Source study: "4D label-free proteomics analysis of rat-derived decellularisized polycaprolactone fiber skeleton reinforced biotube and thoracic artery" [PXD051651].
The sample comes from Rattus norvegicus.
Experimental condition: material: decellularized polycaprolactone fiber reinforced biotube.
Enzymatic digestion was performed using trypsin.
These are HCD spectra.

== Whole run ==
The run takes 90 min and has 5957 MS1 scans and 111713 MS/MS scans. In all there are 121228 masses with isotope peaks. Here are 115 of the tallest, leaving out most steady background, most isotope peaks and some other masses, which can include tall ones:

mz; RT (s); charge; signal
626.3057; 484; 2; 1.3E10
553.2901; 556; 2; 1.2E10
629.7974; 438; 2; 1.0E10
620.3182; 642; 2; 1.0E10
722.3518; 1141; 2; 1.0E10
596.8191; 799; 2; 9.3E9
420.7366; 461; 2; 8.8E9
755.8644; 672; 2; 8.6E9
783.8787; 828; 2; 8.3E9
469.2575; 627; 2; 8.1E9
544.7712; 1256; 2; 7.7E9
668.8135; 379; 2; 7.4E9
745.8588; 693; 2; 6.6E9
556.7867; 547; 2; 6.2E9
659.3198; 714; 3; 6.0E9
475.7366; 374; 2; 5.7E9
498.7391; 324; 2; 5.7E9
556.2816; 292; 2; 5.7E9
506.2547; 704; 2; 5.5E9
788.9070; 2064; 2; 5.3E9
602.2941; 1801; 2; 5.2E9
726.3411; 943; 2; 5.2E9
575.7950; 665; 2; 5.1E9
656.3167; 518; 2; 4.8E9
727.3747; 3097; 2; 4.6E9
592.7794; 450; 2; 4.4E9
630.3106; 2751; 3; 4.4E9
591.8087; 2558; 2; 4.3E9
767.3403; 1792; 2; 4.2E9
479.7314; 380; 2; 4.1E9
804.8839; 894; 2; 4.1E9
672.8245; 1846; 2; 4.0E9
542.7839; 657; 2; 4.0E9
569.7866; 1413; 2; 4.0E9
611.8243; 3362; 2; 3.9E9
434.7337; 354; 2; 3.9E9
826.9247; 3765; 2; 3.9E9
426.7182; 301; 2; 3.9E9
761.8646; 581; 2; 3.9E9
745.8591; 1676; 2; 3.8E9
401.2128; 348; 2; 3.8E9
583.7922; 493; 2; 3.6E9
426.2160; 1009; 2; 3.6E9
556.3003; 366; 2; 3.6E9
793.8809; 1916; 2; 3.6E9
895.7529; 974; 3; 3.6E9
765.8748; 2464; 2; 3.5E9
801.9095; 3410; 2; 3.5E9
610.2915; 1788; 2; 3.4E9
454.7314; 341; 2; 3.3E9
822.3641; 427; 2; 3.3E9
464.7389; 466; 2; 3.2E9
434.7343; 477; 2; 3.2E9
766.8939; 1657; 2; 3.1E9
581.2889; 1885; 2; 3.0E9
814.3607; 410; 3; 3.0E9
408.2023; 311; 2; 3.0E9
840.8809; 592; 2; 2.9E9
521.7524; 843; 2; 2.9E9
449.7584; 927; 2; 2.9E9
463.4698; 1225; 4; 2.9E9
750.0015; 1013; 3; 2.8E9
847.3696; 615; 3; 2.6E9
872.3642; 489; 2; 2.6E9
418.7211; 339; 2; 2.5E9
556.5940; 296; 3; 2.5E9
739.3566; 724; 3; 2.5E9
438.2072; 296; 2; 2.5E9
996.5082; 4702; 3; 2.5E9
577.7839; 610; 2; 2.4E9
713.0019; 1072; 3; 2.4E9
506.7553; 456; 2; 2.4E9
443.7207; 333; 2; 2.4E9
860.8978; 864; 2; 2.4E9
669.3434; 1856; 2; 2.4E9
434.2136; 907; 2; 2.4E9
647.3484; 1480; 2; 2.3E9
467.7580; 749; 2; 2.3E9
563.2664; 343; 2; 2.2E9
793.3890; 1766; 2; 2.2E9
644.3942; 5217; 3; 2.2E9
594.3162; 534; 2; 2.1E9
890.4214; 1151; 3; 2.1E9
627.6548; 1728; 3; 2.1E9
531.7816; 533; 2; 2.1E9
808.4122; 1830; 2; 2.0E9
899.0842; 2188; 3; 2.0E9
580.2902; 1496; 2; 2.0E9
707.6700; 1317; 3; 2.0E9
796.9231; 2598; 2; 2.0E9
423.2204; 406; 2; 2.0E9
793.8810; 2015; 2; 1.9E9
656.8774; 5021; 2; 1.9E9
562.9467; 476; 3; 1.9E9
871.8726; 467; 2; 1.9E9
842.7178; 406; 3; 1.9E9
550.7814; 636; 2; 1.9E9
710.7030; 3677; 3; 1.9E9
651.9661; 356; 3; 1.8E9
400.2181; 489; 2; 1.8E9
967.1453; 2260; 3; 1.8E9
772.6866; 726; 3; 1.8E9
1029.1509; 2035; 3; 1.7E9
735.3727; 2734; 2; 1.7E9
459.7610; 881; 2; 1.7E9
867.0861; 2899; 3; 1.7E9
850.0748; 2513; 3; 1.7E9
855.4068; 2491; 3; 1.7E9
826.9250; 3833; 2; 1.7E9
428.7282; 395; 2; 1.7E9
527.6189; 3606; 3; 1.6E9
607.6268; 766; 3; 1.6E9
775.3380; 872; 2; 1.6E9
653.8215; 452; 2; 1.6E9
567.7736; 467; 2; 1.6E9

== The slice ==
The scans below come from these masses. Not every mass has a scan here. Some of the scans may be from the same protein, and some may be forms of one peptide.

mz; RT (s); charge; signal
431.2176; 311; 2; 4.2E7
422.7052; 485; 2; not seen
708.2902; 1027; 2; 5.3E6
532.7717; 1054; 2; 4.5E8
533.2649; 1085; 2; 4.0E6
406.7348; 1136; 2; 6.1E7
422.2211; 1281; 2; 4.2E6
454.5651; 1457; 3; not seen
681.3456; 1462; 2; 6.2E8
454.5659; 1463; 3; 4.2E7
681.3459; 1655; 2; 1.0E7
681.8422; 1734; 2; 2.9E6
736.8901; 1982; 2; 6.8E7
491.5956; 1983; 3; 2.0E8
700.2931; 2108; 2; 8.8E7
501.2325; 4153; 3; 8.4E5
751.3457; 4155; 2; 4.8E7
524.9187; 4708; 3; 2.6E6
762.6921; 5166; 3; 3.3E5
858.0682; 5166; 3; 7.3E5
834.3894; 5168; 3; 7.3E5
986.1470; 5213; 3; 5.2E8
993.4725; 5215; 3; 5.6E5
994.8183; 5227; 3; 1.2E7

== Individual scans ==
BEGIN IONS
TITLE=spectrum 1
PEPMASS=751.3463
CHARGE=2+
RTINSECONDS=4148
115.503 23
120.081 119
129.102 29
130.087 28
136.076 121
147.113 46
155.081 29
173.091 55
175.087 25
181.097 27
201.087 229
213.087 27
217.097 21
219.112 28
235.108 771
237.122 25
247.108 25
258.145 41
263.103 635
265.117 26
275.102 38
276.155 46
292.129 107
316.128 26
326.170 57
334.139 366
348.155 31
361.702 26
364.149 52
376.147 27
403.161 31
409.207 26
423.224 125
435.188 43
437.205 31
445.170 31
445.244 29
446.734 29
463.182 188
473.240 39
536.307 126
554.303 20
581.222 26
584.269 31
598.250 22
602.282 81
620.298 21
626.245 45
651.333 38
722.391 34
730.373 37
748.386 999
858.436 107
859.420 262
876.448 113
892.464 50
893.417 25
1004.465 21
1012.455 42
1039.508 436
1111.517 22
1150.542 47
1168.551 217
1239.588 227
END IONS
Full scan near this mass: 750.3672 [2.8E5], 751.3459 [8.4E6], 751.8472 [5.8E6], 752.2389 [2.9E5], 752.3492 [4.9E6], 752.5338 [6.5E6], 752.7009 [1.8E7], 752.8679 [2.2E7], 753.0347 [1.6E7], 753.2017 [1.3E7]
Peak annotations: y1 +K at 147.113, y2 +E at 276.155, y3 +F at 423.224, y4 +L at 536.307, y5 +D at 651.333, y6 +P at 748.386, y7 +Q at 876.448, y8 +Y at 1039.508, y9 +E at 1168.551, y10 +A at 1239.588, y10++ at 620.298, b2 +DF at 263.103, b3 +A at 334.139, b4 +E at 463.182, b5 +Y at 626.245, y1-H2O at 129.102, y1-NH3 at 130.087, y2-H2O at 258.145, y6-H2O at 730.373, y7-H2O at 858.436, y7-NH3 at 859.420, y9-H2O at 1150.542, b3-H2O at 316.128, b4-H2O at 445.170, a2 at 235.108, a4 at 435.188, a5 at 598.250, internal AE-CO at 173.091, internal AE at 201.087, internal PD at 213.087, internal FA at 219.112, internal YQ at 292.129, internal PDL at 326.170, internal FAE at 348.155, internal AEY at 364.149, internal PDLF at 473.240, internal PDLFE at 602.282, imm. F at 120.081, imm. Y at 136.076
Top candidate: DFAEYQPDLFEK
Assignment confidence: very high
Close rivals: n/a

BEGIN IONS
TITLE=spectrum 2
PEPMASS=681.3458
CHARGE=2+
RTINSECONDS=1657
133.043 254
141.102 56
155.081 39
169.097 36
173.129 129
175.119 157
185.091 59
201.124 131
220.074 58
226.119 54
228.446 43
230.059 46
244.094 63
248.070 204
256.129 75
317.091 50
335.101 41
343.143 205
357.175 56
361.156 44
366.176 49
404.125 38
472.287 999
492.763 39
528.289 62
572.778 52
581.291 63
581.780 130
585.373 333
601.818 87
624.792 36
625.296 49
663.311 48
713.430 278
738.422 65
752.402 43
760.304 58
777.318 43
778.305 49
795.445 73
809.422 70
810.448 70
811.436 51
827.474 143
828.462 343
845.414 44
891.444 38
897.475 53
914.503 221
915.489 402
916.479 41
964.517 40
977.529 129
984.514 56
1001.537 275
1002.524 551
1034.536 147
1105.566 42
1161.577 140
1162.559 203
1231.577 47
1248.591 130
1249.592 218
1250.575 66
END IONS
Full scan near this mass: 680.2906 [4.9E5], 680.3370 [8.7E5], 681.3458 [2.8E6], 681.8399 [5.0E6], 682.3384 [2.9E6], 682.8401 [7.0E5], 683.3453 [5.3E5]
Peak annotations: y1 +R at 175.119, y4 +PTV at 472.287, y5 +L at 585.373, y6 +Q at 713.430, y7 +N at 827.474, y8 +S at 914.503, y9 +S at 1001.537, y10 +C[+57.0215] at 1161.577, y10++ at 581.291, y11 +S at 1248.591, b2 +IS at 201.124, b3 +C[+57.0215] at 361.156, b7 at 777.318, y7-NH3 at 810.448, y8-NH3 at 897.475, y9-NH3 at 984.514, y9-NH3++ at 492.763, y10-NH3++ at 572.778, y11-NH3 at 1231.577, b3-H2O at 343.143, b7-NH3 at 760.304, a2 at 173.129, internal SC[+57.0215]-CO at 220.074, internal SC[+57.0215]-H2O at 230.059, internal SC[+57.0215] at 248.070, internal SC[+57.0215]S-H2O at 317.091, internal SC[+57.0215]S at 335.101, imm. C(cam) at 133.043
Top candidate: ISC[+57.0215]SSNQLPTVR
Assignment confidence: very high
Close rivals: n/a

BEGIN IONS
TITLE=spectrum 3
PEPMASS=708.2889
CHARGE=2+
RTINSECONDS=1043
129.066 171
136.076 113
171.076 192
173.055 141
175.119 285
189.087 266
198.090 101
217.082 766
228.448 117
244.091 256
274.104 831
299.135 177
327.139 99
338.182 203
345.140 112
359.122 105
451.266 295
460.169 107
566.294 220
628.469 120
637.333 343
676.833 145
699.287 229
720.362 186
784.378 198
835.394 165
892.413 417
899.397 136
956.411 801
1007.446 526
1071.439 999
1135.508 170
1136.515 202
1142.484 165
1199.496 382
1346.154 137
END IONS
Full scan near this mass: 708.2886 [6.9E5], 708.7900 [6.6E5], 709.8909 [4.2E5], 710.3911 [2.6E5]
Peak annotations: y1 +R at 175.119, y2 +Y at 338.182, y3 +L at 451.266, y4 +D at 566.294, y5 +A at 637.333, y6 +M[+15.9949] at 784.378, y7 +D at 899.397, y8 +G at 956.411, y9 +D at 1071.439, y10 +A at 1142.484, y11 +G at 1199.496, b2 +TD at 217.082, b3 +G at 274.104, b4 +A at 345.140, b5 +D at 460.169, y7-CH4SO at 835.394, y8-CH4SO at 892.413, y9-CH4SO at 1007.446, y11-CH4SO at 1135.508, a2 at 189.087, prec-H2O++ at 699.287, internal GA at 129.066, internal DG at 173.055, internal DGA at 244.091, internal DGAD at 359.122, imm. Y at 136.076, y11-CH4SO isotope at 1136.515
Top candidate: TDGADGDM[+15.9949]ADLYR
Assignment confidence: very high
Close rivals: n/a

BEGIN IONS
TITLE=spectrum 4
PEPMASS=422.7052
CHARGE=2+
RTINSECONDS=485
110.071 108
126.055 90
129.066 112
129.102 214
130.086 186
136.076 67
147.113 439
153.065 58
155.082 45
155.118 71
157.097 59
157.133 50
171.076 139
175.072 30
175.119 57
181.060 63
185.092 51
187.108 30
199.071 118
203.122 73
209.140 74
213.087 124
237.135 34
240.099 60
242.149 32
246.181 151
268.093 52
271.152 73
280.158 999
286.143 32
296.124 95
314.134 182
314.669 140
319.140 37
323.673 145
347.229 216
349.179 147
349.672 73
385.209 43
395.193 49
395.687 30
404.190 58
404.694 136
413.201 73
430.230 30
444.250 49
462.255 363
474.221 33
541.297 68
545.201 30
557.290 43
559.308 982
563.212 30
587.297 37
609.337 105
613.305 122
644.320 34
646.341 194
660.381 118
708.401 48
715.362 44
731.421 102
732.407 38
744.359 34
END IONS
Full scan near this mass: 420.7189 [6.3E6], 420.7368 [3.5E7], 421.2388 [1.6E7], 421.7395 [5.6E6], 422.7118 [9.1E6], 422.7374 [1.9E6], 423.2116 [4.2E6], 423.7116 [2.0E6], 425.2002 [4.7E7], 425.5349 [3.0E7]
Peak annotations: y1 +K at 147.113, y2 +V at 246.181, y3 +T at 347.229, y4 +D at 462.255, y5 +P at 559.308, y5++ at 280.158, y6 +S at 646.341, y6++ at 323.673, b2 +[-17.0265]-QS at 199.071, y1-H2O at 129.102, y1-NH3 at 130.086, y4-H2O at 444.250, y5-H2O at 541.297, y5-H2O++ at 271.152, y6-H2O++ at 314.669, y7-H2O at 715.362, b2-H2O at 181.060, b3-H2O at 268.093, a2 at 171.076, internal SP-CO at 157.097, internal SS at 175.072, internal SP at 185.092, internal PD at 213.087, internal PDT-H2O at 296.124, internal PDT at 314.134, internal PDTV at 413.201
Top candidate: [-17.0265]-QSSPDTVK
Assignment confidence: very high
Close rivals: n/a

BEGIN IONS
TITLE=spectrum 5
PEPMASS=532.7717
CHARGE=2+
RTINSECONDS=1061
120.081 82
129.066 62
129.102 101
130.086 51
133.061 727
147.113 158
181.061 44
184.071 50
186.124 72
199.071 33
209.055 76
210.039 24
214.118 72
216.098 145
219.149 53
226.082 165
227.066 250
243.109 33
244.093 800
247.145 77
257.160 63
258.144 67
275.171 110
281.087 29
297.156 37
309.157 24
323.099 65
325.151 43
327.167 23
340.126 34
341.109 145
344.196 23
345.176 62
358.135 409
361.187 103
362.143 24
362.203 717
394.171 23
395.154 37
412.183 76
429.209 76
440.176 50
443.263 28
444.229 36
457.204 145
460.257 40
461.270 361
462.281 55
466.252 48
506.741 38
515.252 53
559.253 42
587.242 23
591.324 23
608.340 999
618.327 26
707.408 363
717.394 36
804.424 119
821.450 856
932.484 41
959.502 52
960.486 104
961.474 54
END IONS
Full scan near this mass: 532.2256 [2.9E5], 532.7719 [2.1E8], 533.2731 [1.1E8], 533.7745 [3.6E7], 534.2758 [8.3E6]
Peak annotations: y1 +K at 147.113, y2 +Q at 275.171, y3 +S at 362.203, y4 +V at 461.270, y5 +F at 608.340, y6 +V at 707.408, y7 +N at 821.450, b2 +DQ at 244.093, b3 +N at 358.135, b4 +V at 457.204, y1-H2O at 129.102, y1-NH3 at 130.086, y2-H2O at 257.160, y2-NH3 at 258.144, y3-H2O at 344.196, y3-NH3 at 345.176, y4-H2O at 443.263, y7-NH3 at 804.424, y8-NH3 at 932.484, y8-H2O++ at 466.252, b2-H2O at 226.082, b2-NH3 at 227.066, b3-H2O at 340.126, b3-NH3 at 341.109, b4-NH3 at 440.176, b5-NH3 at 587.242, a2 at 216.098, a4 at 429.209, internal NV-CO at 186.124, internal NV at 214.118, internal VF-CO at 219.149, internal QN at 243.109, internal VF at 247.145, internal NVF at 361.187, internal NVFV at 460.257, imm. F at 120.081
Top candidate: DQNVFVSQK
Assignment confidence: very high
Close rivals: n/a

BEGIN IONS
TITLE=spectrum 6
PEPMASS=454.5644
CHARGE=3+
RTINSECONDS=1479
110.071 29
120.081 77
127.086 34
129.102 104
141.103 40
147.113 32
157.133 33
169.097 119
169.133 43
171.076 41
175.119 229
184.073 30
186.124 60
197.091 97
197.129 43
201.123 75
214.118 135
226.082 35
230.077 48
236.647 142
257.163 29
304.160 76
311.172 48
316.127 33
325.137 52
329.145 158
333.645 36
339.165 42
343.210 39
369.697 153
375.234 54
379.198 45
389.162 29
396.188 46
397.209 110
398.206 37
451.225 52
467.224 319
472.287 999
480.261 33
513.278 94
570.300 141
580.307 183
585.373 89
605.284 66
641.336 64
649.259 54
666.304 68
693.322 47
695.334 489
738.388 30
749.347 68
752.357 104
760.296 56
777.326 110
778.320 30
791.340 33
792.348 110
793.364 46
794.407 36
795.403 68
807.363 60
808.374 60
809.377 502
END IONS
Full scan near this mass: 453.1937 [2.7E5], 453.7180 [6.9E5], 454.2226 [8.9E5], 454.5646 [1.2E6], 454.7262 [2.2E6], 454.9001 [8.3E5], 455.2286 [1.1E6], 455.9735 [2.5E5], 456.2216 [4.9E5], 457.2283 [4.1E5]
Same neutral mass as scan 2, in a different charge state, but 3 min earlier. Shared peaks include scan 2's b2, b7, y1, y4 and y5.
Peak annotations: y1 +R at 175.119, y3 +TV at 375.234, y4 +P at 472.287, y4++ at 236.647, y5 +L at 585.373, b2 +IS at 201.123, b6 at 649.259, b7 +Q at 777.326, y2-NH3 at 257.163, b7-NH3 at 760.296
Top candidate: ISC[+57.0215]SSNQLPTVR
Assignment confidence: very high
Close rivals: n/a

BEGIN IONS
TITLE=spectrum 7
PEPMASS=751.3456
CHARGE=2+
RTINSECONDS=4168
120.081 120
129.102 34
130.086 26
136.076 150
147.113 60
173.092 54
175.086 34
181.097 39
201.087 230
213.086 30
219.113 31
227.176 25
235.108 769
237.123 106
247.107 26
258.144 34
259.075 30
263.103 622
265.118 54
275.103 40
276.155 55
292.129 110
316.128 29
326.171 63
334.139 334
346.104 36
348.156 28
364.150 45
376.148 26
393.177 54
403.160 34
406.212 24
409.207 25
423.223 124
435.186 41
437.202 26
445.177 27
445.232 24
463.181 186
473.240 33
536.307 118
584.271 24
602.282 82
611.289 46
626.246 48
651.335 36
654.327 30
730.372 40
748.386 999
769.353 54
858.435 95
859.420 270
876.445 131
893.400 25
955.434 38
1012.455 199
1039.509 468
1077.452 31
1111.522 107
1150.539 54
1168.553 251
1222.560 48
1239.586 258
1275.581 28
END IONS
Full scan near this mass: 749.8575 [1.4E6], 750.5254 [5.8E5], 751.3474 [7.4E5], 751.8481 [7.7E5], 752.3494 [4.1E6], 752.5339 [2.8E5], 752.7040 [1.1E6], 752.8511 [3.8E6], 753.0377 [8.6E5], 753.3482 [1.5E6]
Same precursor as scan 1 and at about the same time. Shared peaks include scan 1's y3, y4, y5, y6, y7, y8, y9 and y10.
Peak annotations: y1 +K at 147.113, y2 +E at 276.155, y3 +F at 423.223, y4 +L at 536.307, y5 +D at 651.335, y6 +P at 748.386, y7 +Q at 876.445, y8 +Y at 1039.509, y9 +E at 1168.553, y10 +A at 1239.586, b2 +DF at 263.103, b3 +A at 334.139, b4 +E at 463.181, b5 +Y at 626.246, y1-H2O at 129.102, y1-NH3 at 130.086, y2-H2O at 258.144, y6-H2O at 730.372, y7-H2O at 858.435, y7-NH3 at 859.420, y9-H2O at 1150.539, y10-NH3 at 1222.560, y10-H2O++ at 611.289, b3-H2O at 316.128, a2 at 235.108, a4 at 435.186, internal AE-CO at 173.092, internal AE at 201.087, internal PD at 213.086, internal FA at 219.113, internal YQ at 292.129, internal PDL at 326.171, internal FAE at 348.156, internal AEY at 364.150, internal PDLF at 473.240, internal PDLFE at 602.282, imm. F at 120.081, imm. Y at 136.076
Top candidate: DFAEYQPDLFEK
Assignment confidence: very high
Close rivals: n/a

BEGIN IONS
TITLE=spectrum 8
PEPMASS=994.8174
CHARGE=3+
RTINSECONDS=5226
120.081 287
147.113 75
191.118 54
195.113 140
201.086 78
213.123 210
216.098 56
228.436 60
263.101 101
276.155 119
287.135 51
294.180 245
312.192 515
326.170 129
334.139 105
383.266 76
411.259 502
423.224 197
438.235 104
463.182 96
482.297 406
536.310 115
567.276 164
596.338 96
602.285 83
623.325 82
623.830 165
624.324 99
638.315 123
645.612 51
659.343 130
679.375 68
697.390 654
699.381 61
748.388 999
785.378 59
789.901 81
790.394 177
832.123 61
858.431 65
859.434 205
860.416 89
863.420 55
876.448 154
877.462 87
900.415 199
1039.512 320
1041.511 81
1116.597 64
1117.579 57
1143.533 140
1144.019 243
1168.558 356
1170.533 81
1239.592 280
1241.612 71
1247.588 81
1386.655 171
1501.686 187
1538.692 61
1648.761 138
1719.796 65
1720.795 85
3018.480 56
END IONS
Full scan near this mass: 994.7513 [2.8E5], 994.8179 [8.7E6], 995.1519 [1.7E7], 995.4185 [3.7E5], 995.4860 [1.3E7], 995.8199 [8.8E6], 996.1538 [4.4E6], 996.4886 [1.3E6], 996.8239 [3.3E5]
Compared with scan 1, this peptide measures about 1480.75 Da heavier. Recurring here: scan 1's y2, y3, y4, y6, y7, y8, y9 and y10.
Peak annotations: y1 +K at 147.113, y2 +E at 276.155, y3 +F at 423.224, y4 +L at 536.310, y5++ +D at 326.170, y6 +P at 748.388, y7 +Q at 876.448, y8 +Y at 1039.512, y9 +E at 1168.558, y10 +A at 1239.592, y11 +F at 1386.655, y12 +D at 1501.686, y13 +F at 1648.761, y14 +A at 1719.796, y20++ at 1143.533, b2 +[+26.0157]-VS at 213.123, b3 +V at 312.192, b4 +V at 411.259, b5 +A at 482.297, b6 +N at 596.338, b7 +T at 697.390, y7-H2O at 858.431, b2-H2O at 195.113, b3-H2O at 294.180, b7-H2O at 679.375, b12-H2O at 1116.597, b12-NH3 at 1117.579, a4 at 383.266, internal EA at 201.086, internal NT at 216.098, internal FD at 263.101, internal ANT at 287.135, internal AFD at 334.139, internal PSGPV at 438.235, internal EAFD at 463.182, internal PSGPVE at 567.276, internal PDLFE at 602.285, imm. F at 120.081, y14 isotope at 1720.795
Top candidate: [+26.0157]-VSVVANTPSGPVEAFDFAEYQPDLFEK
Assignment confidence: high
Close rivals: n/a

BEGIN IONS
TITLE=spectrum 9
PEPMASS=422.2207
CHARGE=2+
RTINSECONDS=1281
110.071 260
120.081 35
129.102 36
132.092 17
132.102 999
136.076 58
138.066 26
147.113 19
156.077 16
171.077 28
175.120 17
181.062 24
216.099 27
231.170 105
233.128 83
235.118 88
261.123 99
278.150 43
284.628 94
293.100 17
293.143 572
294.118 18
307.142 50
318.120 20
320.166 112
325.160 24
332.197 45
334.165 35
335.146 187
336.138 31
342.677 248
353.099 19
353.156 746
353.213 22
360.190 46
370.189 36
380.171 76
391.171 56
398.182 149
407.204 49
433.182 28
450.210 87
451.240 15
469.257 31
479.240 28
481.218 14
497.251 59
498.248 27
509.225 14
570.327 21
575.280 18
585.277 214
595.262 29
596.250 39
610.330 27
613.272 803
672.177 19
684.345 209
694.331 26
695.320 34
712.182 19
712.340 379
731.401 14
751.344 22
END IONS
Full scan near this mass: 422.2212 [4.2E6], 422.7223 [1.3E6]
Peak annotations: y1 +L at 132.102, y2 +V at 231.170, b2 +SQ at 216.099, b3 +H at 353.156, b4 +P at 450.210, b5 +Y at 613.272, b5++ at 307.142, b6 +V at 712.340, y6-NH3++ at 370.189, b3-H2O at 335.146, b4-NH3 at 433.182, b5-H2O at 595.262, b5-NH3 at 596.250, b6-H2O at 694.331, b6-NH3 at 695.320, a3 at 325.160, a5 at 585.277, a6 at 684.345, internal PY-CO at 233.128, internal HP at 235.118, internal PY at 261.123, internal PYV at 360.190, internal HPY at 398.182, internal HPYV at 497.251, imm. H at 110.071, imm. Y at 136.076
Top candidate: SQHPYVL
Assignment confidence: high
Close rivals: n/a

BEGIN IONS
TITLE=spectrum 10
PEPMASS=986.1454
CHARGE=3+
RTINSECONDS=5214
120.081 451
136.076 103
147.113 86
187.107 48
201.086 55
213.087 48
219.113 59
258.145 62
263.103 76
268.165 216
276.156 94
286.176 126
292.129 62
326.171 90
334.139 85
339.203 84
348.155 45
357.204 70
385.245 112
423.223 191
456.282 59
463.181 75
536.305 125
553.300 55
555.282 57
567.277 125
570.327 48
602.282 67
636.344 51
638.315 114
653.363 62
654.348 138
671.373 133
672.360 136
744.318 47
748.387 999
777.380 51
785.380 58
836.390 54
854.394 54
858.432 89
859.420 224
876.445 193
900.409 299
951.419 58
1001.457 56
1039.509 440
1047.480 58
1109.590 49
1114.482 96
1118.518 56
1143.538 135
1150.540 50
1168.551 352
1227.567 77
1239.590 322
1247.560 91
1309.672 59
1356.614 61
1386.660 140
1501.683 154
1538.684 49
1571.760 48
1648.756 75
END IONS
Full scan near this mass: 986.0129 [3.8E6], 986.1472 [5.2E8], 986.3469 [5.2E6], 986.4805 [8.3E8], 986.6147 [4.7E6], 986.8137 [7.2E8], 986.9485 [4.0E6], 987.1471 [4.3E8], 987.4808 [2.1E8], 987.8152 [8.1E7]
Against scan 8, this peptide measures about 26.02 Da lighter. Shared peaks include that scan's y7, y8, y9, y10, y11, y12, y13 and y20++. Moved by the same mass: that scan's b2 to 187.107, b3 to 286.176, b4 to 385.245, b5 to 456.282, b6 to 570.327.
Peak annotations: y1 +K at 147.113, y2 +E at 276.156, y3 +F at 423.223, y4 +L at 536.305, y5++ +D at 326.171, y6 +P at 748.387, y7 +Q at 876.445, y8 +Y at 1039.509, y9 +E at 1168.551, y10 +A at 1239.590, y11 +F at 1386.660, y12 +D at 1501.683, y13 +F at 1648.756, y20++ at 1143.538, b2 +VS at 187.107, b3 +V at 286.176, b4 +V at 385.245, b5 +A at 456.282, b6 +N at 570.327, b7 +T at 671.373, y2-H2O at 258.145, y7-H2O at 858.432, y7-NH3 at 859.420, y9-H2O at 1150.540, b3-H2O at 268.165, b6-NH3 at 553.300, b7-H2O at 653.363, b7-NH3 at 654.348, internal EA at 201.086, internal PD at 213.087, internal AF at 219.113, internal FD at 263.103, internal YQ at 292.129, internal AFD at 334.139, internal EAF at 348.155, internal EAFD at 463.181, internal PSGPVE at 567.277, internal PDLFE at 602.282, imm. F at 120.081, imm. Y at 136.076
Top candidate: VSVVANTPSGPVEAFDFAEYQPDLFEK
Assignment confidence: very high
Close rivals: n/a

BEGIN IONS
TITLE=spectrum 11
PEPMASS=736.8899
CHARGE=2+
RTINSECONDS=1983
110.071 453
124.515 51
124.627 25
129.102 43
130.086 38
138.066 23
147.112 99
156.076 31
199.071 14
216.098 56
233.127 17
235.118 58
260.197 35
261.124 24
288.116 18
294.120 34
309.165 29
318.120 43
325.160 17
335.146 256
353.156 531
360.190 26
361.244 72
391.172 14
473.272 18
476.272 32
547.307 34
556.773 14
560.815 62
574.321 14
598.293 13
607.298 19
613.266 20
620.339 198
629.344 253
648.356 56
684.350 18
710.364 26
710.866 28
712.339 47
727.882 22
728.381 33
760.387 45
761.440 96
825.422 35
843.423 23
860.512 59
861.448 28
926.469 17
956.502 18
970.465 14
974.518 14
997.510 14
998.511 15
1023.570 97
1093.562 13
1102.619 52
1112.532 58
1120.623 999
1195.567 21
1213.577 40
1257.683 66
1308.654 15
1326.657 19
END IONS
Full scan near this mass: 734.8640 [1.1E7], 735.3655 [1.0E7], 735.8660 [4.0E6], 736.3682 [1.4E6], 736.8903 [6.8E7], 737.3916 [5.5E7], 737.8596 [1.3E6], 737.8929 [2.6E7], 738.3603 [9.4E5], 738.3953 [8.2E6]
Relative to scan 9, this peptide measures about 629.34 Da heavier. The peaks in common include scan 9's b2, b3, b5 and b6. Moved by the same mass: that scan's y1 to 761.440 (y7 here), y2 to 860.512 (y8 here).
Peak annotations: y1 +K at 147.112, y2 +L at 260.197, y3 +T at 361.244, y4 +D at 476.272, y5 +A at 547.307, y6 +T at 648.356, y7 +L at 761.440, y8 +V at 860.512, y9 +Y at 1023.570, y10 +P at 1120.623, y10++ at 560.815, y11 +H at 1257.683, y11++ at 629.344, b2 +SQ at 216.098, b3 +H at 353.156, b5 +PY at 613.266, b6 +V at 712.339, b7 +L at 825.422, b8 +T at 926.469, b9 +A at 997.510, b10 +D at 1112.532, b10++ at 556.773, b11 +T at 1213.577, b11++ at 607.298, b12 +L at 1326.657, y1-H2O at 129.102, y1-NH3 at 130.086, y10-H2O at 1102.619, y11-H2O++ at 620.339, b2-NH3 at 199.071, b3-H2O at 335.146, b11-H2O at 1195.567, b11-H2O++ at 598.293, b12-H2O at 1308.654, a3 at 325.160, prec-H2O++ at 727.882, prec-NH3++ at 728.381, internal PY-CO at 233.127, internal HP at 235.118, internal PY at 261.124, internal TAD at 288.116, internal PYV at 360.190, internal PYVL at 473.272, internal PYVLT at 574.321, imm. H at 110.071, b9 isotope at 998.511
Top candidate: SQHPYVLTADTLK
Assignment confidence: very high
Close rivals: n/a

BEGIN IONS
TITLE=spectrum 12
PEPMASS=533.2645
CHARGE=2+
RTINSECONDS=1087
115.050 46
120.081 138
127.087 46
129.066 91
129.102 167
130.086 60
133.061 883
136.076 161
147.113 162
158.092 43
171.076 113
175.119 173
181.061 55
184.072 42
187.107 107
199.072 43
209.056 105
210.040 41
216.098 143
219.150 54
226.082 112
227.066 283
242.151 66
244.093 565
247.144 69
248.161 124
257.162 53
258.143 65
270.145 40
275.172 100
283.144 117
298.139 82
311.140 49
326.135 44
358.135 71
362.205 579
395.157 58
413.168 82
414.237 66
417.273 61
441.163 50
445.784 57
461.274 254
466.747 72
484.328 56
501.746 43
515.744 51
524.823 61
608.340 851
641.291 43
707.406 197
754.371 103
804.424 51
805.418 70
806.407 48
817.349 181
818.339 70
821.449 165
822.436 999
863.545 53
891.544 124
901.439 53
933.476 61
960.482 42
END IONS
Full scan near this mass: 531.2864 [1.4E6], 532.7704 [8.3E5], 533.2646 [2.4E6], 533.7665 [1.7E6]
Compared with scan 5, this peptide measures about 0.99 Da heavier. Recurring here: that scan's b2, y1, y2, y3, y4, y5 and y6. Shifted by that mass: that scan's y7 to 822.436.
Peak annotations: y1 +K at 147.113, y2 +Q at 275.172, y3 +S at 362.205, y4 +V at 461.274, y5 +F at 608.340, y6 +V at 707.406, y7 +N[+0.9840] at 822.436, b2 +DQ at 244.093, y1-H2O at 129.102, y1-NH3 at 130.086, y2-H2O at 257.162, y2-NH3 at 258.143, y7-H2O at 804.424, y8-NH3 at 933.476, y8-H2O++ at 466.747, b2-H2O at 226.082, b2-NH3 at 227.066, b4-NH3 at 441.163, a2 at 216.098, internal VS at 187.107, internal VF-CO at 219.150, internal VF at 247.144, imm. F at 120.081
Top candidate: DQN[+0.9840]VFVSQK
Assignment confidence: high
Close rivals: n/a

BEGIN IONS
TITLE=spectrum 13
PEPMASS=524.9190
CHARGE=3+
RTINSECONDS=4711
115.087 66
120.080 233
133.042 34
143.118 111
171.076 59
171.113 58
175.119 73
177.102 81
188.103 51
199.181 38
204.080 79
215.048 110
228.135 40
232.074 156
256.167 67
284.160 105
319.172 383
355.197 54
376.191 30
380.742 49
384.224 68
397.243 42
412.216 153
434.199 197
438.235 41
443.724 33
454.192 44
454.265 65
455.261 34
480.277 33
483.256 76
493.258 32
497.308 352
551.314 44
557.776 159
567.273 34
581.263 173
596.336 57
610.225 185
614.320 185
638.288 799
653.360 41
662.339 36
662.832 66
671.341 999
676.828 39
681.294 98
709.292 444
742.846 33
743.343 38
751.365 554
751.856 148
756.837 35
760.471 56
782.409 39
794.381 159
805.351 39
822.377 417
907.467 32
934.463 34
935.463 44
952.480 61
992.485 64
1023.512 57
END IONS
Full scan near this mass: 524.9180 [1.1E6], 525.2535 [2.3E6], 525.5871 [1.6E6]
Peak annotations: y1 +R at 175.119, y3 +GS at 319.172, y4 +D at 434.199, y5 +F at 581.263, y6 +G at 638.288, y7 +L at 751.365, y7++ at 376.191, y10++ +E[+21.9819]VI at 557.776, y11++ +L at 614.320, y12++ +N at 671.341, b2 +AC[+57.0215] at 232.074, b5 +NLE[+21.9819] at 610.225, b6 +V at 709.292, b7 +I at 822.377, b8 +L at 935.463, b9 +G at 992.485, y12-H2O++ at 662.339, y12-NH3++ at 662.832, y13-NH3++ at 742.846, b7-NH3 at 805.351, a2 at 204.080, a7 at 794.381, a8 at 907.467, internal LG-CO at 143.118, internal LG at 171.113, internal NL at 228.135, imm. F at 120.080, imm. C(cam) at 133.042, y13-NH3++ isotope at 743.343
Top candidate: AC[+57.0215]NLEVILGFDGSR + a sodium ion in place of a proton (+21.982 Da) (site open)
Assignment confidence: high
Close rivals: n/a

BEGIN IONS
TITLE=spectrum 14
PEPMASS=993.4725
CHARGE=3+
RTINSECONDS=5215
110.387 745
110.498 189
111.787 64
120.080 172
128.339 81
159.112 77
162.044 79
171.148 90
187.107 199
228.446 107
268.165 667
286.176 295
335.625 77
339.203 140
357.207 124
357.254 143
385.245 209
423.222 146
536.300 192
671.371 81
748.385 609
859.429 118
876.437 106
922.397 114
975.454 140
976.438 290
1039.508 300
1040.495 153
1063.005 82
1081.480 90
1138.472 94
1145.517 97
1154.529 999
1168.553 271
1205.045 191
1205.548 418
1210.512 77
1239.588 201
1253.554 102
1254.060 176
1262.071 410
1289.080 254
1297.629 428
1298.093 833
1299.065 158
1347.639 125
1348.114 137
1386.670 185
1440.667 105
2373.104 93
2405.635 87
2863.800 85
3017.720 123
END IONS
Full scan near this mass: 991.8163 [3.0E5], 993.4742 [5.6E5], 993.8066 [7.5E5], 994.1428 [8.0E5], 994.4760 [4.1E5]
Relative to scan 10, the neutral mass is about 21.98 Da heavier. Shared peaks include that scan's y3, y4, y6, y7, y8, y9, y10 and y11. Moved by the same mass, divided by the ion's charge: scan 10's y20++ to 1154.529.
Peak annotations: y3 +FEK at 423.222, y4 +L at 536.300, y6 +PD at 748.385, y7 +Q at 876.437, y8 +Y at 1039.508, y9 +E at 1168.553, y10 +A at 1239.588, y11 +F at 1386.670, y20++ at 1154.529, y21++ +T at 1205.045, y22++ +N at 1262.071, b2 +VS at 187.107, b3 +V at 286.176, b4 +V at 385.245, b7 +ANT at 671.371, y7-NH3 at 859.429, y16-H2O++ at 976.438, y20-H2O++ at 1145.517, y22-NH3++ at 1253.554, y23-NH3++ at 1289.080, b3-H2O at 268.165, a2 at 159.112, imm. F at 120.080, y21++ isotope at 1205.548, y22-NH3++ isotope at 1254.060
Top candidate: VSVVANTPSGPVEAFDFAEYQPDLFEK plus a sodium ion in place of a proton (+21.982 Da), site not determined
Assignment confidence: high
Close rivals: n/a

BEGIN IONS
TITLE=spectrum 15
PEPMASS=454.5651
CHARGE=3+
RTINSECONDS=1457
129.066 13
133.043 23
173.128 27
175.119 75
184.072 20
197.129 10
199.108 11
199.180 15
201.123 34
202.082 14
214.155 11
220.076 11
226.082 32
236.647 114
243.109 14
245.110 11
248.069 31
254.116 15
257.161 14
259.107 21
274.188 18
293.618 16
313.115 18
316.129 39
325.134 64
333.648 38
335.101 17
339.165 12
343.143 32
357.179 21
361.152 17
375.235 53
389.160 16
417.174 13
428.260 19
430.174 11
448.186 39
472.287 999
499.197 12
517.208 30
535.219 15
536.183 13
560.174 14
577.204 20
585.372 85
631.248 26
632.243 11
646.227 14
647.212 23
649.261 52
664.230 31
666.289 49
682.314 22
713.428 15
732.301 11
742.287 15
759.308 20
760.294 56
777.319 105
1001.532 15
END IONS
The same precursor as scan 6 and at about the same time. Shared peaks include that scan's b2, b6, b7, y1, y3, y4, y4++ and y5.
Peak annotations: y1 +R at 175.119, y2 +V at 274.188, y3 +T at 375.235, y4 +P at 472.287, y4++ at 236.647, y5 +L at 585.372, y6 +Q at 713.428, y9 +SSN at 1001.532, b2 +IS at 201.123, b3 +C[+57.0215] at 361.152, b4 +S at 448.186, b5 +S at 535.219, b6 +N at 649.261, b7 +Q at 777.319, y2-NH3 at 257.161, b3-H2O at 343.143, b4-H2O at 430.174, b5-H2O at 517.208, b6-H2O at 631.248, b7-H2O at 759.308, b7-NH3 at 760.294, a2 at 173.128, internal SN-H2O at 184.072, internal PT at 199.108, internal SN at 202.082, internal SC[+57.0215]-CO at 220.076, internal NQ at 243.109, internal SC[+57.0215] at 248.069, internal SC[+57.0215]S at 335.101, internal SSNQ at 417.174, imm. C(cam) at 133.043
Top candidate: ISC[+57.0215]SSNQLPTVR
Assignment confidence: very high
Close rivals: n/a

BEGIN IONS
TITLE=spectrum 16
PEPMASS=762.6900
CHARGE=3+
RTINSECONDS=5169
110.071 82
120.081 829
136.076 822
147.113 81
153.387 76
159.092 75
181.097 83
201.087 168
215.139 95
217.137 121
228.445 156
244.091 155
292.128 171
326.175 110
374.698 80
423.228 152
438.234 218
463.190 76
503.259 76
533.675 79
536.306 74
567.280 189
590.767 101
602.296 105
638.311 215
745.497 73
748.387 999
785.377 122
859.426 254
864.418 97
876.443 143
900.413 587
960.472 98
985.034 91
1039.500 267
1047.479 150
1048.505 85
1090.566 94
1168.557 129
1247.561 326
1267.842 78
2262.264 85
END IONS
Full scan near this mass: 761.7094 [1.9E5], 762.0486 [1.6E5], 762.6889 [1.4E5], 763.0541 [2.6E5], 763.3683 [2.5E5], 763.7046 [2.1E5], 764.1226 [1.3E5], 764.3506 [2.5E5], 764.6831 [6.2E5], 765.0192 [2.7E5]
Compared with scan 10, the neutral mass is about 670.37 Da lighter. Recurring here: scan 10's y1, y3, y4, y5++, y6, y7, y8 and y9.
Peak annotations: y1 +K at 147.113, y3 +FE at 423.228, y4 +L at 536.306, y5++ +D at 326.175, y6 +P at 748.387, y6++ at 374.698, y7 +Q at 876.443, y8 +Y at 1039.500, y9 +E at 1168.557, b5 at 438.234, b6 +E at 567.280, b7 +A at 638.311, b8 +F at 785.377, b9 +D at 900.413, b10 +F at 1047.479, b12 +AE at 1247.561, y7-NH3 at 859.426, internal EA at 201.087, internal YQ at 292.128, imm. F at 120.081, imm. Y at 136.076
Top candidate: PSGPVEAFDFAEYQPDLFEK
Assignment confidence: very high
Close rivals: n/a

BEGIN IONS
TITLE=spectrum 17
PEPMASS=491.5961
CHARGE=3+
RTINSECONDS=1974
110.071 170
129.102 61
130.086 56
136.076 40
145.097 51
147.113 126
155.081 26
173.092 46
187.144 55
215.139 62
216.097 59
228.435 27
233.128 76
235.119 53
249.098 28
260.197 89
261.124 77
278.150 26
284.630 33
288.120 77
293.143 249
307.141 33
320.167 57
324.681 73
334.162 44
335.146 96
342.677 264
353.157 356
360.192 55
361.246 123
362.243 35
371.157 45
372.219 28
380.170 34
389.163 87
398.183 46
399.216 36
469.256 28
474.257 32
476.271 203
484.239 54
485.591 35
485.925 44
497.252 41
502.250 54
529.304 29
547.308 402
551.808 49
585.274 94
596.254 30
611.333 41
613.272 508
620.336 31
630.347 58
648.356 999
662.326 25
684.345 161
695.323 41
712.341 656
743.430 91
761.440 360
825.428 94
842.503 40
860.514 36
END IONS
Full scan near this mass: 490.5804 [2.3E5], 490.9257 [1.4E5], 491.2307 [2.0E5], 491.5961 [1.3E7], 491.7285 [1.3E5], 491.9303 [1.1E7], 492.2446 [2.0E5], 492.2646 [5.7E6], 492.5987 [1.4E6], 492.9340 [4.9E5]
Same neutral mass as scan 11, in a different charge state and at about the same time. Shared peaks include that scan's y1, y2, y3, y4, y5, y6, y7 and y8.
Peak annotations: y1 +K at 147.113, y2 +L at 260.197, y3 +T at 361.246, y4 +D at 476.271, y5 +A at 547.308, y6 +T at 648.356, y6++ at 324.681, y7 +L at 761.440, y8 +V at 860.514, b2 +SQ at 216.097, b3 +H at 353.157, b5 +PY at 613.272, b5++ at 307.141, b6 +V at 712.341, b7 +L at 825.428, y1-H2O at 129.102, y1-NH3 at 130.086, y6-H2O at 630.347, y7-H2O at 743.430, y7-H2O++ at 372.219, y8-H2O at 842.503, y10-H2O++ at 551.808, y11-H2O++ at 620.336, b3-H2O at 335.146, a5 at 585.274, a6 at 684.345, prec-H2O+++ at 485.591, prec-NH3+++ at 485.925, internal TA-CO at 145.097, internal TA-H2O at 155.081, internal TA at 173.092, internal LT-CO at 187.144, internal LT at 215.139, internal PY-CO at 233.128, internal HP at 235.119, internal PY at 261.124, internal TAD at 288.120, internal PYV at 360.192, internal HPY at 398.183, internal HPYV at 497.252, imm. H at 110.071, imm. Y at 136.076
Top candidate: SQHPYVLTADTLK
Assignment confidence: very high
Close rivals: n/a

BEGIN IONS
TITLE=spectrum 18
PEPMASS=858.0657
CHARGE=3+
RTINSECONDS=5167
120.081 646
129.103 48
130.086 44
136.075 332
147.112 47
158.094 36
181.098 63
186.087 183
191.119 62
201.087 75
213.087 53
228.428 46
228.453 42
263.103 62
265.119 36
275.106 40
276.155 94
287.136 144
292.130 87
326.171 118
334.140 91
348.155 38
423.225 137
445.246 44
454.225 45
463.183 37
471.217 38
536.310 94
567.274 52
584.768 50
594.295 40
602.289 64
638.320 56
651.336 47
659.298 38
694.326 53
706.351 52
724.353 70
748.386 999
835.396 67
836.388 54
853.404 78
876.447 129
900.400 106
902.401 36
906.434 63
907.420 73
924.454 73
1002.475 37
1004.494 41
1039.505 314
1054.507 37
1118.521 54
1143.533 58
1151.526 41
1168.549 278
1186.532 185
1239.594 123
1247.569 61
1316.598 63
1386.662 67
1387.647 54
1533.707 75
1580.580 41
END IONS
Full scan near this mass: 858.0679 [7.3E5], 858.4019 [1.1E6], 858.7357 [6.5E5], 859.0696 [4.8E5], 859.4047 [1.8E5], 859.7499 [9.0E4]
Compared with scan 16, the neutral mass is about 286.13 Da heavier. The two peak together, so the shorter may have broken off the longer in the ion source. Shared peaks include scan 16's y1, y3, y4, y5++, y6, y7, y8 and y9. Moved by the same mass: scan 16's b5 to 724.353 (b8 here), b6 to 853.404 (b9 here), b7 to 924.454 (b10 here), b9 to 1186.532 (b12 here), b12 to 1533.707 (b15 here).
Peak annotations: y1 +K at 147.112, y2 +E at 276.155, y3 +F at 423.225, y4 +L at 536.310, y5 +D at 651.336, y5++ at 326.171, y6 +P at 748.386, y7 +Q at 876.447, y8 +Y at 1039.505, y9 +E at 1168.549, y10 +A at 1239.594, y11 +F at 1386.662, y20++ at 1143.533, b2 +AN at 186.087, b3 +T at 287.136, b5 +PS at 471.217, b8 +GPV at 724.353, b9 +E at 853.404, b10 +A at 924.454, b12 +FD at 1186.532, b15 +FAE at 1533.707, y1-H2O at 129.103, y1-NH3 at 130.086, y9-NH3 at 1151.526, b8-H2O at 706.351, b9-H2O at 835.396, b9-NH3 at 836.388, b10-H2O at 906.434, b10-NH3 at 907.420, b13-NH3 at 1316.598, a2 at 158.094, internal EA at 201.087, internal PD at 213.087, internal FD at 263.103, internal YQ at 292.130, internal AFD at 334.140, internal EAF at 348.155, internal EAFD at 463.183, internal PSGPVE at 567.274, imm. F at 120.081, imm. Y at 136.075
Top candidate: ANTPSGPVEAFDFAEYQPDLFEK
Assignment confidence: very high
Close rivals: n/a

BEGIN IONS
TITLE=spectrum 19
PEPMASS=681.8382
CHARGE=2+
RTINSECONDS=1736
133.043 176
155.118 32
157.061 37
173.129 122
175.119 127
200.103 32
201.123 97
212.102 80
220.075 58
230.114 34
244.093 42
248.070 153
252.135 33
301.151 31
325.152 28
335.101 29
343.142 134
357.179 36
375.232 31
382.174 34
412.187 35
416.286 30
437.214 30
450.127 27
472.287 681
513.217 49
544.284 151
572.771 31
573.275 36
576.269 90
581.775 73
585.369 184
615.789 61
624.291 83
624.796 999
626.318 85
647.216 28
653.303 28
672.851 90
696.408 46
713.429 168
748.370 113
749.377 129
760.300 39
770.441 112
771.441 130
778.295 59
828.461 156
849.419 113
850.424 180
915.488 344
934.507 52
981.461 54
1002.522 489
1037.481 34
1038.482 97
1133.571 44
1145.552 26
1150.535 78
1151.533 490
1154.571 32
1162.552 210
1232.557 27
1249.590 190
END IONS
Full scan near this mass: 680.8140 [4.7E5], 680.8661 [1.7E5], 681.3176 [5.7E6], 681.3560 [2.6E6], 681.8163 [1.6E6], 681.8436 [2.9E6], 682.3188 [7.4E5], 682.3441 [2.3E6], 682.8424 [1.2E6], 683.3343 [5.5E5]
Against scan 2, this peptide measures about 0.98 Da heavier. The peaks in common include that scan's b2, y1, y4, y5 and y6. Moved by the same mass: that scan's b7 to 778.295, y7 to 828.461, y8 to 915.488, y9 to 1002.522, y10 to 1162.552.
Peak annotations: y1 +R at 175.119, y3 +TV at 375.232, y4 +P at 472.287, y5 +L at 585.369, y6 +Q at 713.429, y7 +N[+0.9840] at 828.461, y8 +S at 915.488, y9 +S at 1002.522, y10 +C[+57.0215] at 1162.552, y10++ at 581.775, y11 +S at 1249.590, b2 +IS at 201.123, b7 at 778.295, y6-NH3 at 696.408, y10-H2O++ at 572.771, y10-NH3++ at 573.275, y11-NH3 at 1232.557, b3-H2O at 343.142, b7-H2O at 760.300, a2 at 173.129, internal SC[+57.0215]-CO at 220.075, internal N[+0.9840]Q at 244.093, internal SC[+57.0215] at 248.070, internal SC[+57.0215]S at 335.101, internal N[+0.9840]QL at 357.179, internal C[+57.0215]SSN[+0.9840] at 450.127, imm. C(cam) at 133.043
Top candidate: ISC[+57.0215]SSN[+0.9840]QLPTVR
Assignment confidence: very high
Close rivals: n/a

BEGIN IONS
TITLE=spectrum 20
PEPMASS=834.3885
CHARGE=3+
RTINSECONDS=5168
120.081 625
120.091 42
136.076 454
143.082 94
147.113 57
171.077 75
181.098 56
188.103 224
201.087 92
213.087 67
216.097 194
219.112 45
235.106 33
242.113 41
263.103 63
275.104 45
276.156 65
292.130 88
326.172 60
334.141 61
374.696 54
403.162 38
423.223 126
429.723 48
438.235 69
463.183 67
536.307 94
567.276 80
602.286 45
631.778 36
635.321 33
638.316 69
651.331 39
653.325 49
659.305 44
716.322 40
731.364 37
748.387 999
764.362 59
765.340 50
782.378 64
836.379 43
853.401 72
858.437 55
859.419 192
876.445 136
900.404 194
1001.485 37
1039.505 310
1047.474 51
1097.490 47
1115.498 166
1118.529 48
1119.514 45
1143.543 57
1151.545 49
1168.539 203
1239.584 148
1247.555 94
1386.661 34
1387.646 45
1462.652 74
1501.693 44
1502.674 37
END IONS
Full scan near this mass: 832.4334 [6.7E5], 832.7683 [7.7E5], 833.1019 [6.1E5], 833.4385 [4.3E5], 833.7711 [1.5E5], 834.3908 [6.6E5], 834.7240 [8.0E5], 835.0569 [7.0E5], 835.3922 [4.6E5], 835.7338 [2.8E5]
Relative to scan 18, the neutral mass is about 71.03 Da lighter. Recurring here: scan 18's y5++, y6, y7, y8, y9, y10, y11 and y20++. Shifted by that mass: scan 18's b3 to 216.097 (b2 here), b8 to 653.325 (b7 here), b9 to 782.378 (b8 here), b12 to 1115.498 (b11 here), b15 to 1462.652 (b14 here).
Peak annotations: y1 +K at 147.113, y2 +E at 276.156, y3 +F at 423.223, y4 +L at 536.307, y5 +D at 651.331, y5++ at 326.172, y6 +P at 748.387, y6++ at 374.696, y7 +Q at 876.445, y8 +Y at 1039.505, y9 +E at 1168.539, y10 +A at 1239.584, y11 +F at 1386.661, y12 +D at 1501.693, y20++ at 1143.543, b2 +NT at 216.097, b7 at 653.325, b8 +E at 782.378, b9 +A at 853.401, b11 +FD at 1115.498, b14 +FAE at 1462.652, y6-NH3 at 731.364, y7-H2O at 858.437, y7-NH3 at 859.419, y7-H2O++ at 429.723, b7-H2O at 635.321, b8-H2O at 764.362, b8-NH3 at 765.340, b9-NH3 at 836.379, b11-H2O at 1097.490, a2 at 188.103, internal EA at 201.087, internal PD at 213.087, internal AF at 219.112, internal FD-CO at 235.106, internal PSG at 242.113, internal FD at 263.103, internal YQ at 292.130, internal AFD at 334.141, internal PSGPV at 438.235, internal EAFD at 463.183, internal PSGPVE at 567.276, internal PVEAFD at 659.305, imm. F at 120.081, imm. Y at 136.076
Top candidate: NTPSGPVEAFDFAEYQPDLFEK
Assignment confidence: very high
Close rivals: n/a

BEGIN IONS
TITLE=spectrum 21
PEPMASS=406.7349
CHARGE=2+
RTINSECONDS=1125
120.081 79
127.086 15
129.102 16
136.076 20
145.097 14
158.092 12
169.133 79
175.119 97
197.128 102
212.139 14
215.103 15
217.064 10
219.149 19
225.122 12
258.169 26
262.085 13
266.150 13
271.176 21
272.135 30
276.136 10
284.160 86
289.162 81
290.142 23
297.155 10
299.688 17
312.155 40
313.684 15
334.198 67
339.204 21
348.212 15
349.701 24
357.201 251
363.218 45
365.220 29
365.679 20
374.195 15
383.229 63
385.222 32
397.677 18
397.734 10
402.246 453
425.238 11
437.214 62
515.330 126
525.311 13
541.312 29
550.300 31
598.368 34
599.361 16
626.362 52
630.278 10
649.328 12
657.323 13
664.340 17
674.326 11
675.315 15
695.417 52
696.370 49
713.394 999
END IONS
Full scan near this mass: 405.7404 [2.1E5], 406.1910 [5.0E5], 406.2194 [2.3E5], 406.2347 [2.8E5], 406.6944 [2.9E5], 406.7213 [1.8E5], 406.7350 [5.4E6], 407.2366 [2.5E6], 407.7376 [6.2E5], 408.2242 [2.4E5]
Peak annotations: y1 +R at 175.119, y2 +N at 289.162, y3 +L at 402.246, y4 +I at 515.330, y4++ at 258.169, y5 +T[-18.0106] at 598.368, y5++ at 299.688, y6 +D at 713.394, y6++ at 357.201, b2 +VD at 215.103, y1-NH3 at 158.092, y2-NH3 at 272.135, y3-NH3 at 385.222, y6-NH3 at 696.370, prec-H2O++ at 397.734, internal T[-18.0106]I-CO at 169.133, internal T[-18.0106]I at 197.128, internal DT[-18.0106]I at 312.155, internal DT[-18.0106]IL at 425.238
Top candidate: VDT[-18.0106]ILNR
Assignment confidence: high
Close rivals: n/a

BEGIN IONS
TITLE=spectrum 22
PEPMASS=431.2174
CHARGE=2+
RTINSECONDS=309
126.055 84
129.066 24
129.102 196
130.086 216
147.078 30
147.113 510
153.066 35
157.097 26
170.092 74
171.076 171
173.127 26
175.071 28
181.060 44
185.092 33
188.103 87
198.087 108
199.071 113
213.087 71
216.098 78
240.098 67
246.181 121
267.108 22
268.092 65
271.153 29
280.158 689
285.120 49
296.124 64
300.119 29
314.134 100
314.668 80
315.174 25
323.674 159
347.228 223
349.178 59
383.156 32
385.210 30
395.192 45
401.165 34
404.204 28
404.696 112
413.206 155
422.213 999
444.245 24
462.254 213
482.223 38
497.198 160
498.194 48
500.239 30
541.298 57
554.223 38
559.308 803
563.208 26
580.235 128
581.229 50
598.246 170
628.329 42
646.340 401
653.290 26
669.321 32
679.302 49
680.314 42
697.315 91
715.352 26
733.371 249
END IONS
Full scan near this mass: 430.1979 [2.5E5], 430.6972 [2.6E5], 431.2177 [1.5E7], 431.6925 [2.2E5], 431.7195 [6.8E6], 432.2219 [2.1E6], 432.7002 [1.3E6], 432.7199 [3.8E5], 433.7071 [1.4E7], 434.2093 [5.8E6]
Relative to scan 4, the neutral mass is about 17.02 Da heavier. The peaks in common include scan 4's y1, y2, y3, y4, y5, y5++, y6 and y6++. Moved by the same mass: scan 4's b2 to 216.098.
Peak annotations: y1 +K at 147.113, y2 +V at 246.181, y3 +T at 347.228, y4 +D at 462.254, y5 +P at 559.308, y5++ at 280.158, y6 +S at 646.340, y6++ at 323.674, y7 +S at 733.371, b2 +QS at 216.098, y1-H2O at 129.102, y1-NH3 at 130.086, y4-H2O at 444.245, y5-H2O at 541.298, y5-H2O++ at 271.153, y6-H2O at 628.329, y6-H2O++ at 314.668, b2-H2O at 198.087, b2-NH3 at 199.071, b3-H2O at 285.120, b4-NH3 at 383.156, b5-H2O at 497.198, b6-H2O at 598.246, b7-H2O at 697.315, a2 at 188.103, prec-H2O++ at 422.213, internal SS-CO at 147.078, internal SP-CO at 157.097, internal SS at 175.071, internal SP at 185.092, internal PD at 213.087, internal PDT-H2O at 296.124, internal SPD at 300.119, internal PDT at 314.134, internal SPDT at 401.165
Top candidate: QSSPDTVK
Assignment confidence: very high
Close rivals: n/a

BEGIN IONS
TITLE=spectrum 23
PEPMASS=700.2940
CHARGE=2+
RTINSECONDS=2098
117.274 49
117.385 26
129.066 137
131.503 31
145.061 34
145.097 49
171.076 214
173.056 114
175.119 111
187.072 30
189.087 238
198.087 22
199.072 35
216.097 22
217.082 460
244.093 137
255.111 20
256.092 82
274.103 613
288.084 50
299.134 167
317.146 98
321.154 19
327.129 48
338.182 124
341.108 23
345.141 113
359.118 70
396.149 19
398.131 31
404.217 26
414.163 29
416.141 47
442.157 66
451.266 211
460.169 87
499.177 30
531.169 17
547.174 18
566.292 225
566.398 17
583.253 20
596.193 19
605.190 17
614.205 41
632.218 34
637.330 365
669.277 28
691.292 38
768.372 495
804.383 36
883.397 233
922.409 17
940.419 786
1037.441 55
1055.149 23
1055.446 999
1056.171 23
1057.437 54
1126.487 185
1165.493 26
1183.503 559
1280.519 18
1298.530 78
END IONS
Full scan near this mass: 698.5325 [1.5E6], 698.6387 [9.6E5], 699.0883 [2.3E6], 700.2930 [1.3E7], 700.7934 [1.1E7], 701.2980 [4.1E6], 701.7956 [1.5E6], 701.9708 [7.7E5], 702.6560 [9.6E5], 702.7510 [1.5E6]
Relative to scan 3, this peptide measures about 15.99 Da lighter. Shared peaks include that scan's b3, b4, b5, y1, y2, y3, y4 and y5. Moved by the same mass: that scan's y6 to 768.372, y7 to 883.397, y8 to 940.419, y9 to 1055.446, y10 to 1126.487.
Peak annotations: y1 +R at 175.119, y2 +Y at 338.182, y3 +L at 451.266, y4 +D at 566.292, y5 +A at 637.330, y6 +M at 768.372, y7 +D at 883.397, y8 +G at 940.419, y9 +D at 1055.446, y10 +A at 1126.487, y11 +G at 1183.503, y12 +D at 1298.530, b2 +TD at 217.082, b3 +G at 274.103, b4 +A at 345.141, b5 +D at 460.169, b7 +GD at 632.218, y2-NH3 at 321.154, y8-H2O at 922.409, y9-H2O at 1037.441, y11-H2O at 1165.493, y11-H2O++ at 583.253, y12-H2O at 1280.519, b2-H2O at 199.072, b3-H2O at 256.092, b4-H2O at 327.129, b5-H2O at 442.157, b6-H2O at 499.177, b7-H2O at 614.205, a2 at 189.087, a4 at 317.146, prec-H2O++ at 691.292, internal GA at 129.066, internal DG-CO at 145.061, internal DG at 173.056, internal AD at 187.072, internal DGA at 244.093, internal DGD at 288.084, internal DGAD at 359.118
Top candidate: TDGADGDMADLYR
Assignment confidence: very high
Close rivals: n/a

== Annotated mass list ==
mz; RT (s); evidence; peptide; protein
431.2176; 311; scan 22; QSSPDTVK; Col6a3
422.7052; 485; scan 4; [-17.0265]-QSSPDTVK; Col6a3
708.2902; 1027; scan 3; TDGADGDM[+15.9949]ADLYR; Col6a3
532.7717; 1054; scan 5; DQNVFVSQK; Col6a3
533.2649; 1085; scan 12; DQN[+0.9840]VFVSQK; Col6a3
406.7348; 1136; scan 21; VDT[-18.0106]ILNR; Col6a3
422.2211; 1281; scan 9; SQHPYVL; Col6a3
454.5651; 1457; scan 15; ISC[+57.0215]SSNQLPTVR; Col6a3
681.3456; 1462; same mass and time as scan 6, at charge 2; ISC[+57.0215]SSNQLPTVR; Col6a3
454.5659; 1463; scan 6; ISC[+57.0215]SSNQLPTVR; Col6a3
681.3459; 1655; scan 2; ISC[+57.0215]SSNQLPTVR; Col6a3
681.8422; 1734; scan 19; ISC[+57.0215]SSN[+0.9840]QLPTVR; Col6a3
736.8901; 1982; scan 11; SQHPYVLTADTLK; Col6a3
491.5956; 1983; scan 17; SQHPYVLTADTLK; Col6a3
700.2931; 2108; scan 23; TDGADGDMADLYR; Col6a3
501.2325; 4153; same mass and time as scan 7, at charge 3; DFAEYQPDLFEK; Col6a3
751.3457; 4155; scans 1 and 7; DFAEYQPDLFEK; Col6a3
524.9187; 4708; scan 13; AC[+57.0215]NLEVILGFDGSR + a sodium ion in place of a proton (+21.982 Da) (site open); Col6a3
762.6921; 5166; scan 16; PSGPVEAFDFAEYQPDLFEK; Col6a3
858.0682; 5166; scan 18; ANTPSGPVEAFDFAEYQPDLFEK; Col6a3
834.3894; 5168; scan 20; NTPSGPVEAFDFAEYQPDLFEK; Col6a3
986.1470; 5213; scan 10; VSVVANTPSGPVEAFDFAEYQPDLFEK; Col6a3
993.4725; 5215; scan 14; VSVVANTPSGPVEAFDFAEYQPDLFEK, carrying a sodium ion in place of a proton (+21.982 Da) at an undetermined site; Col6a3
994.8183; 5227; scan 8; [+26.0157]-VSVVANTPSGPVEAFDFAEYQPDLFEK; Col6a3

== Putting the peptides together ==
- Scans 1, 2, 3, 4, 5, 6, 7, 8, 9, 10, 11, 12, 13, 14, 15, 16, 17, 18, 19, 20, 21, 22 and 23: 13 peptides of Collagen alpha-3(VI) chain (Col6a3, A0A8I6AHL9). These scans cover residues 1831-1853, 1859-1865, 1872-1910, 1916-1928, 1936-1943 and 1949-1961 of its 3316 residues.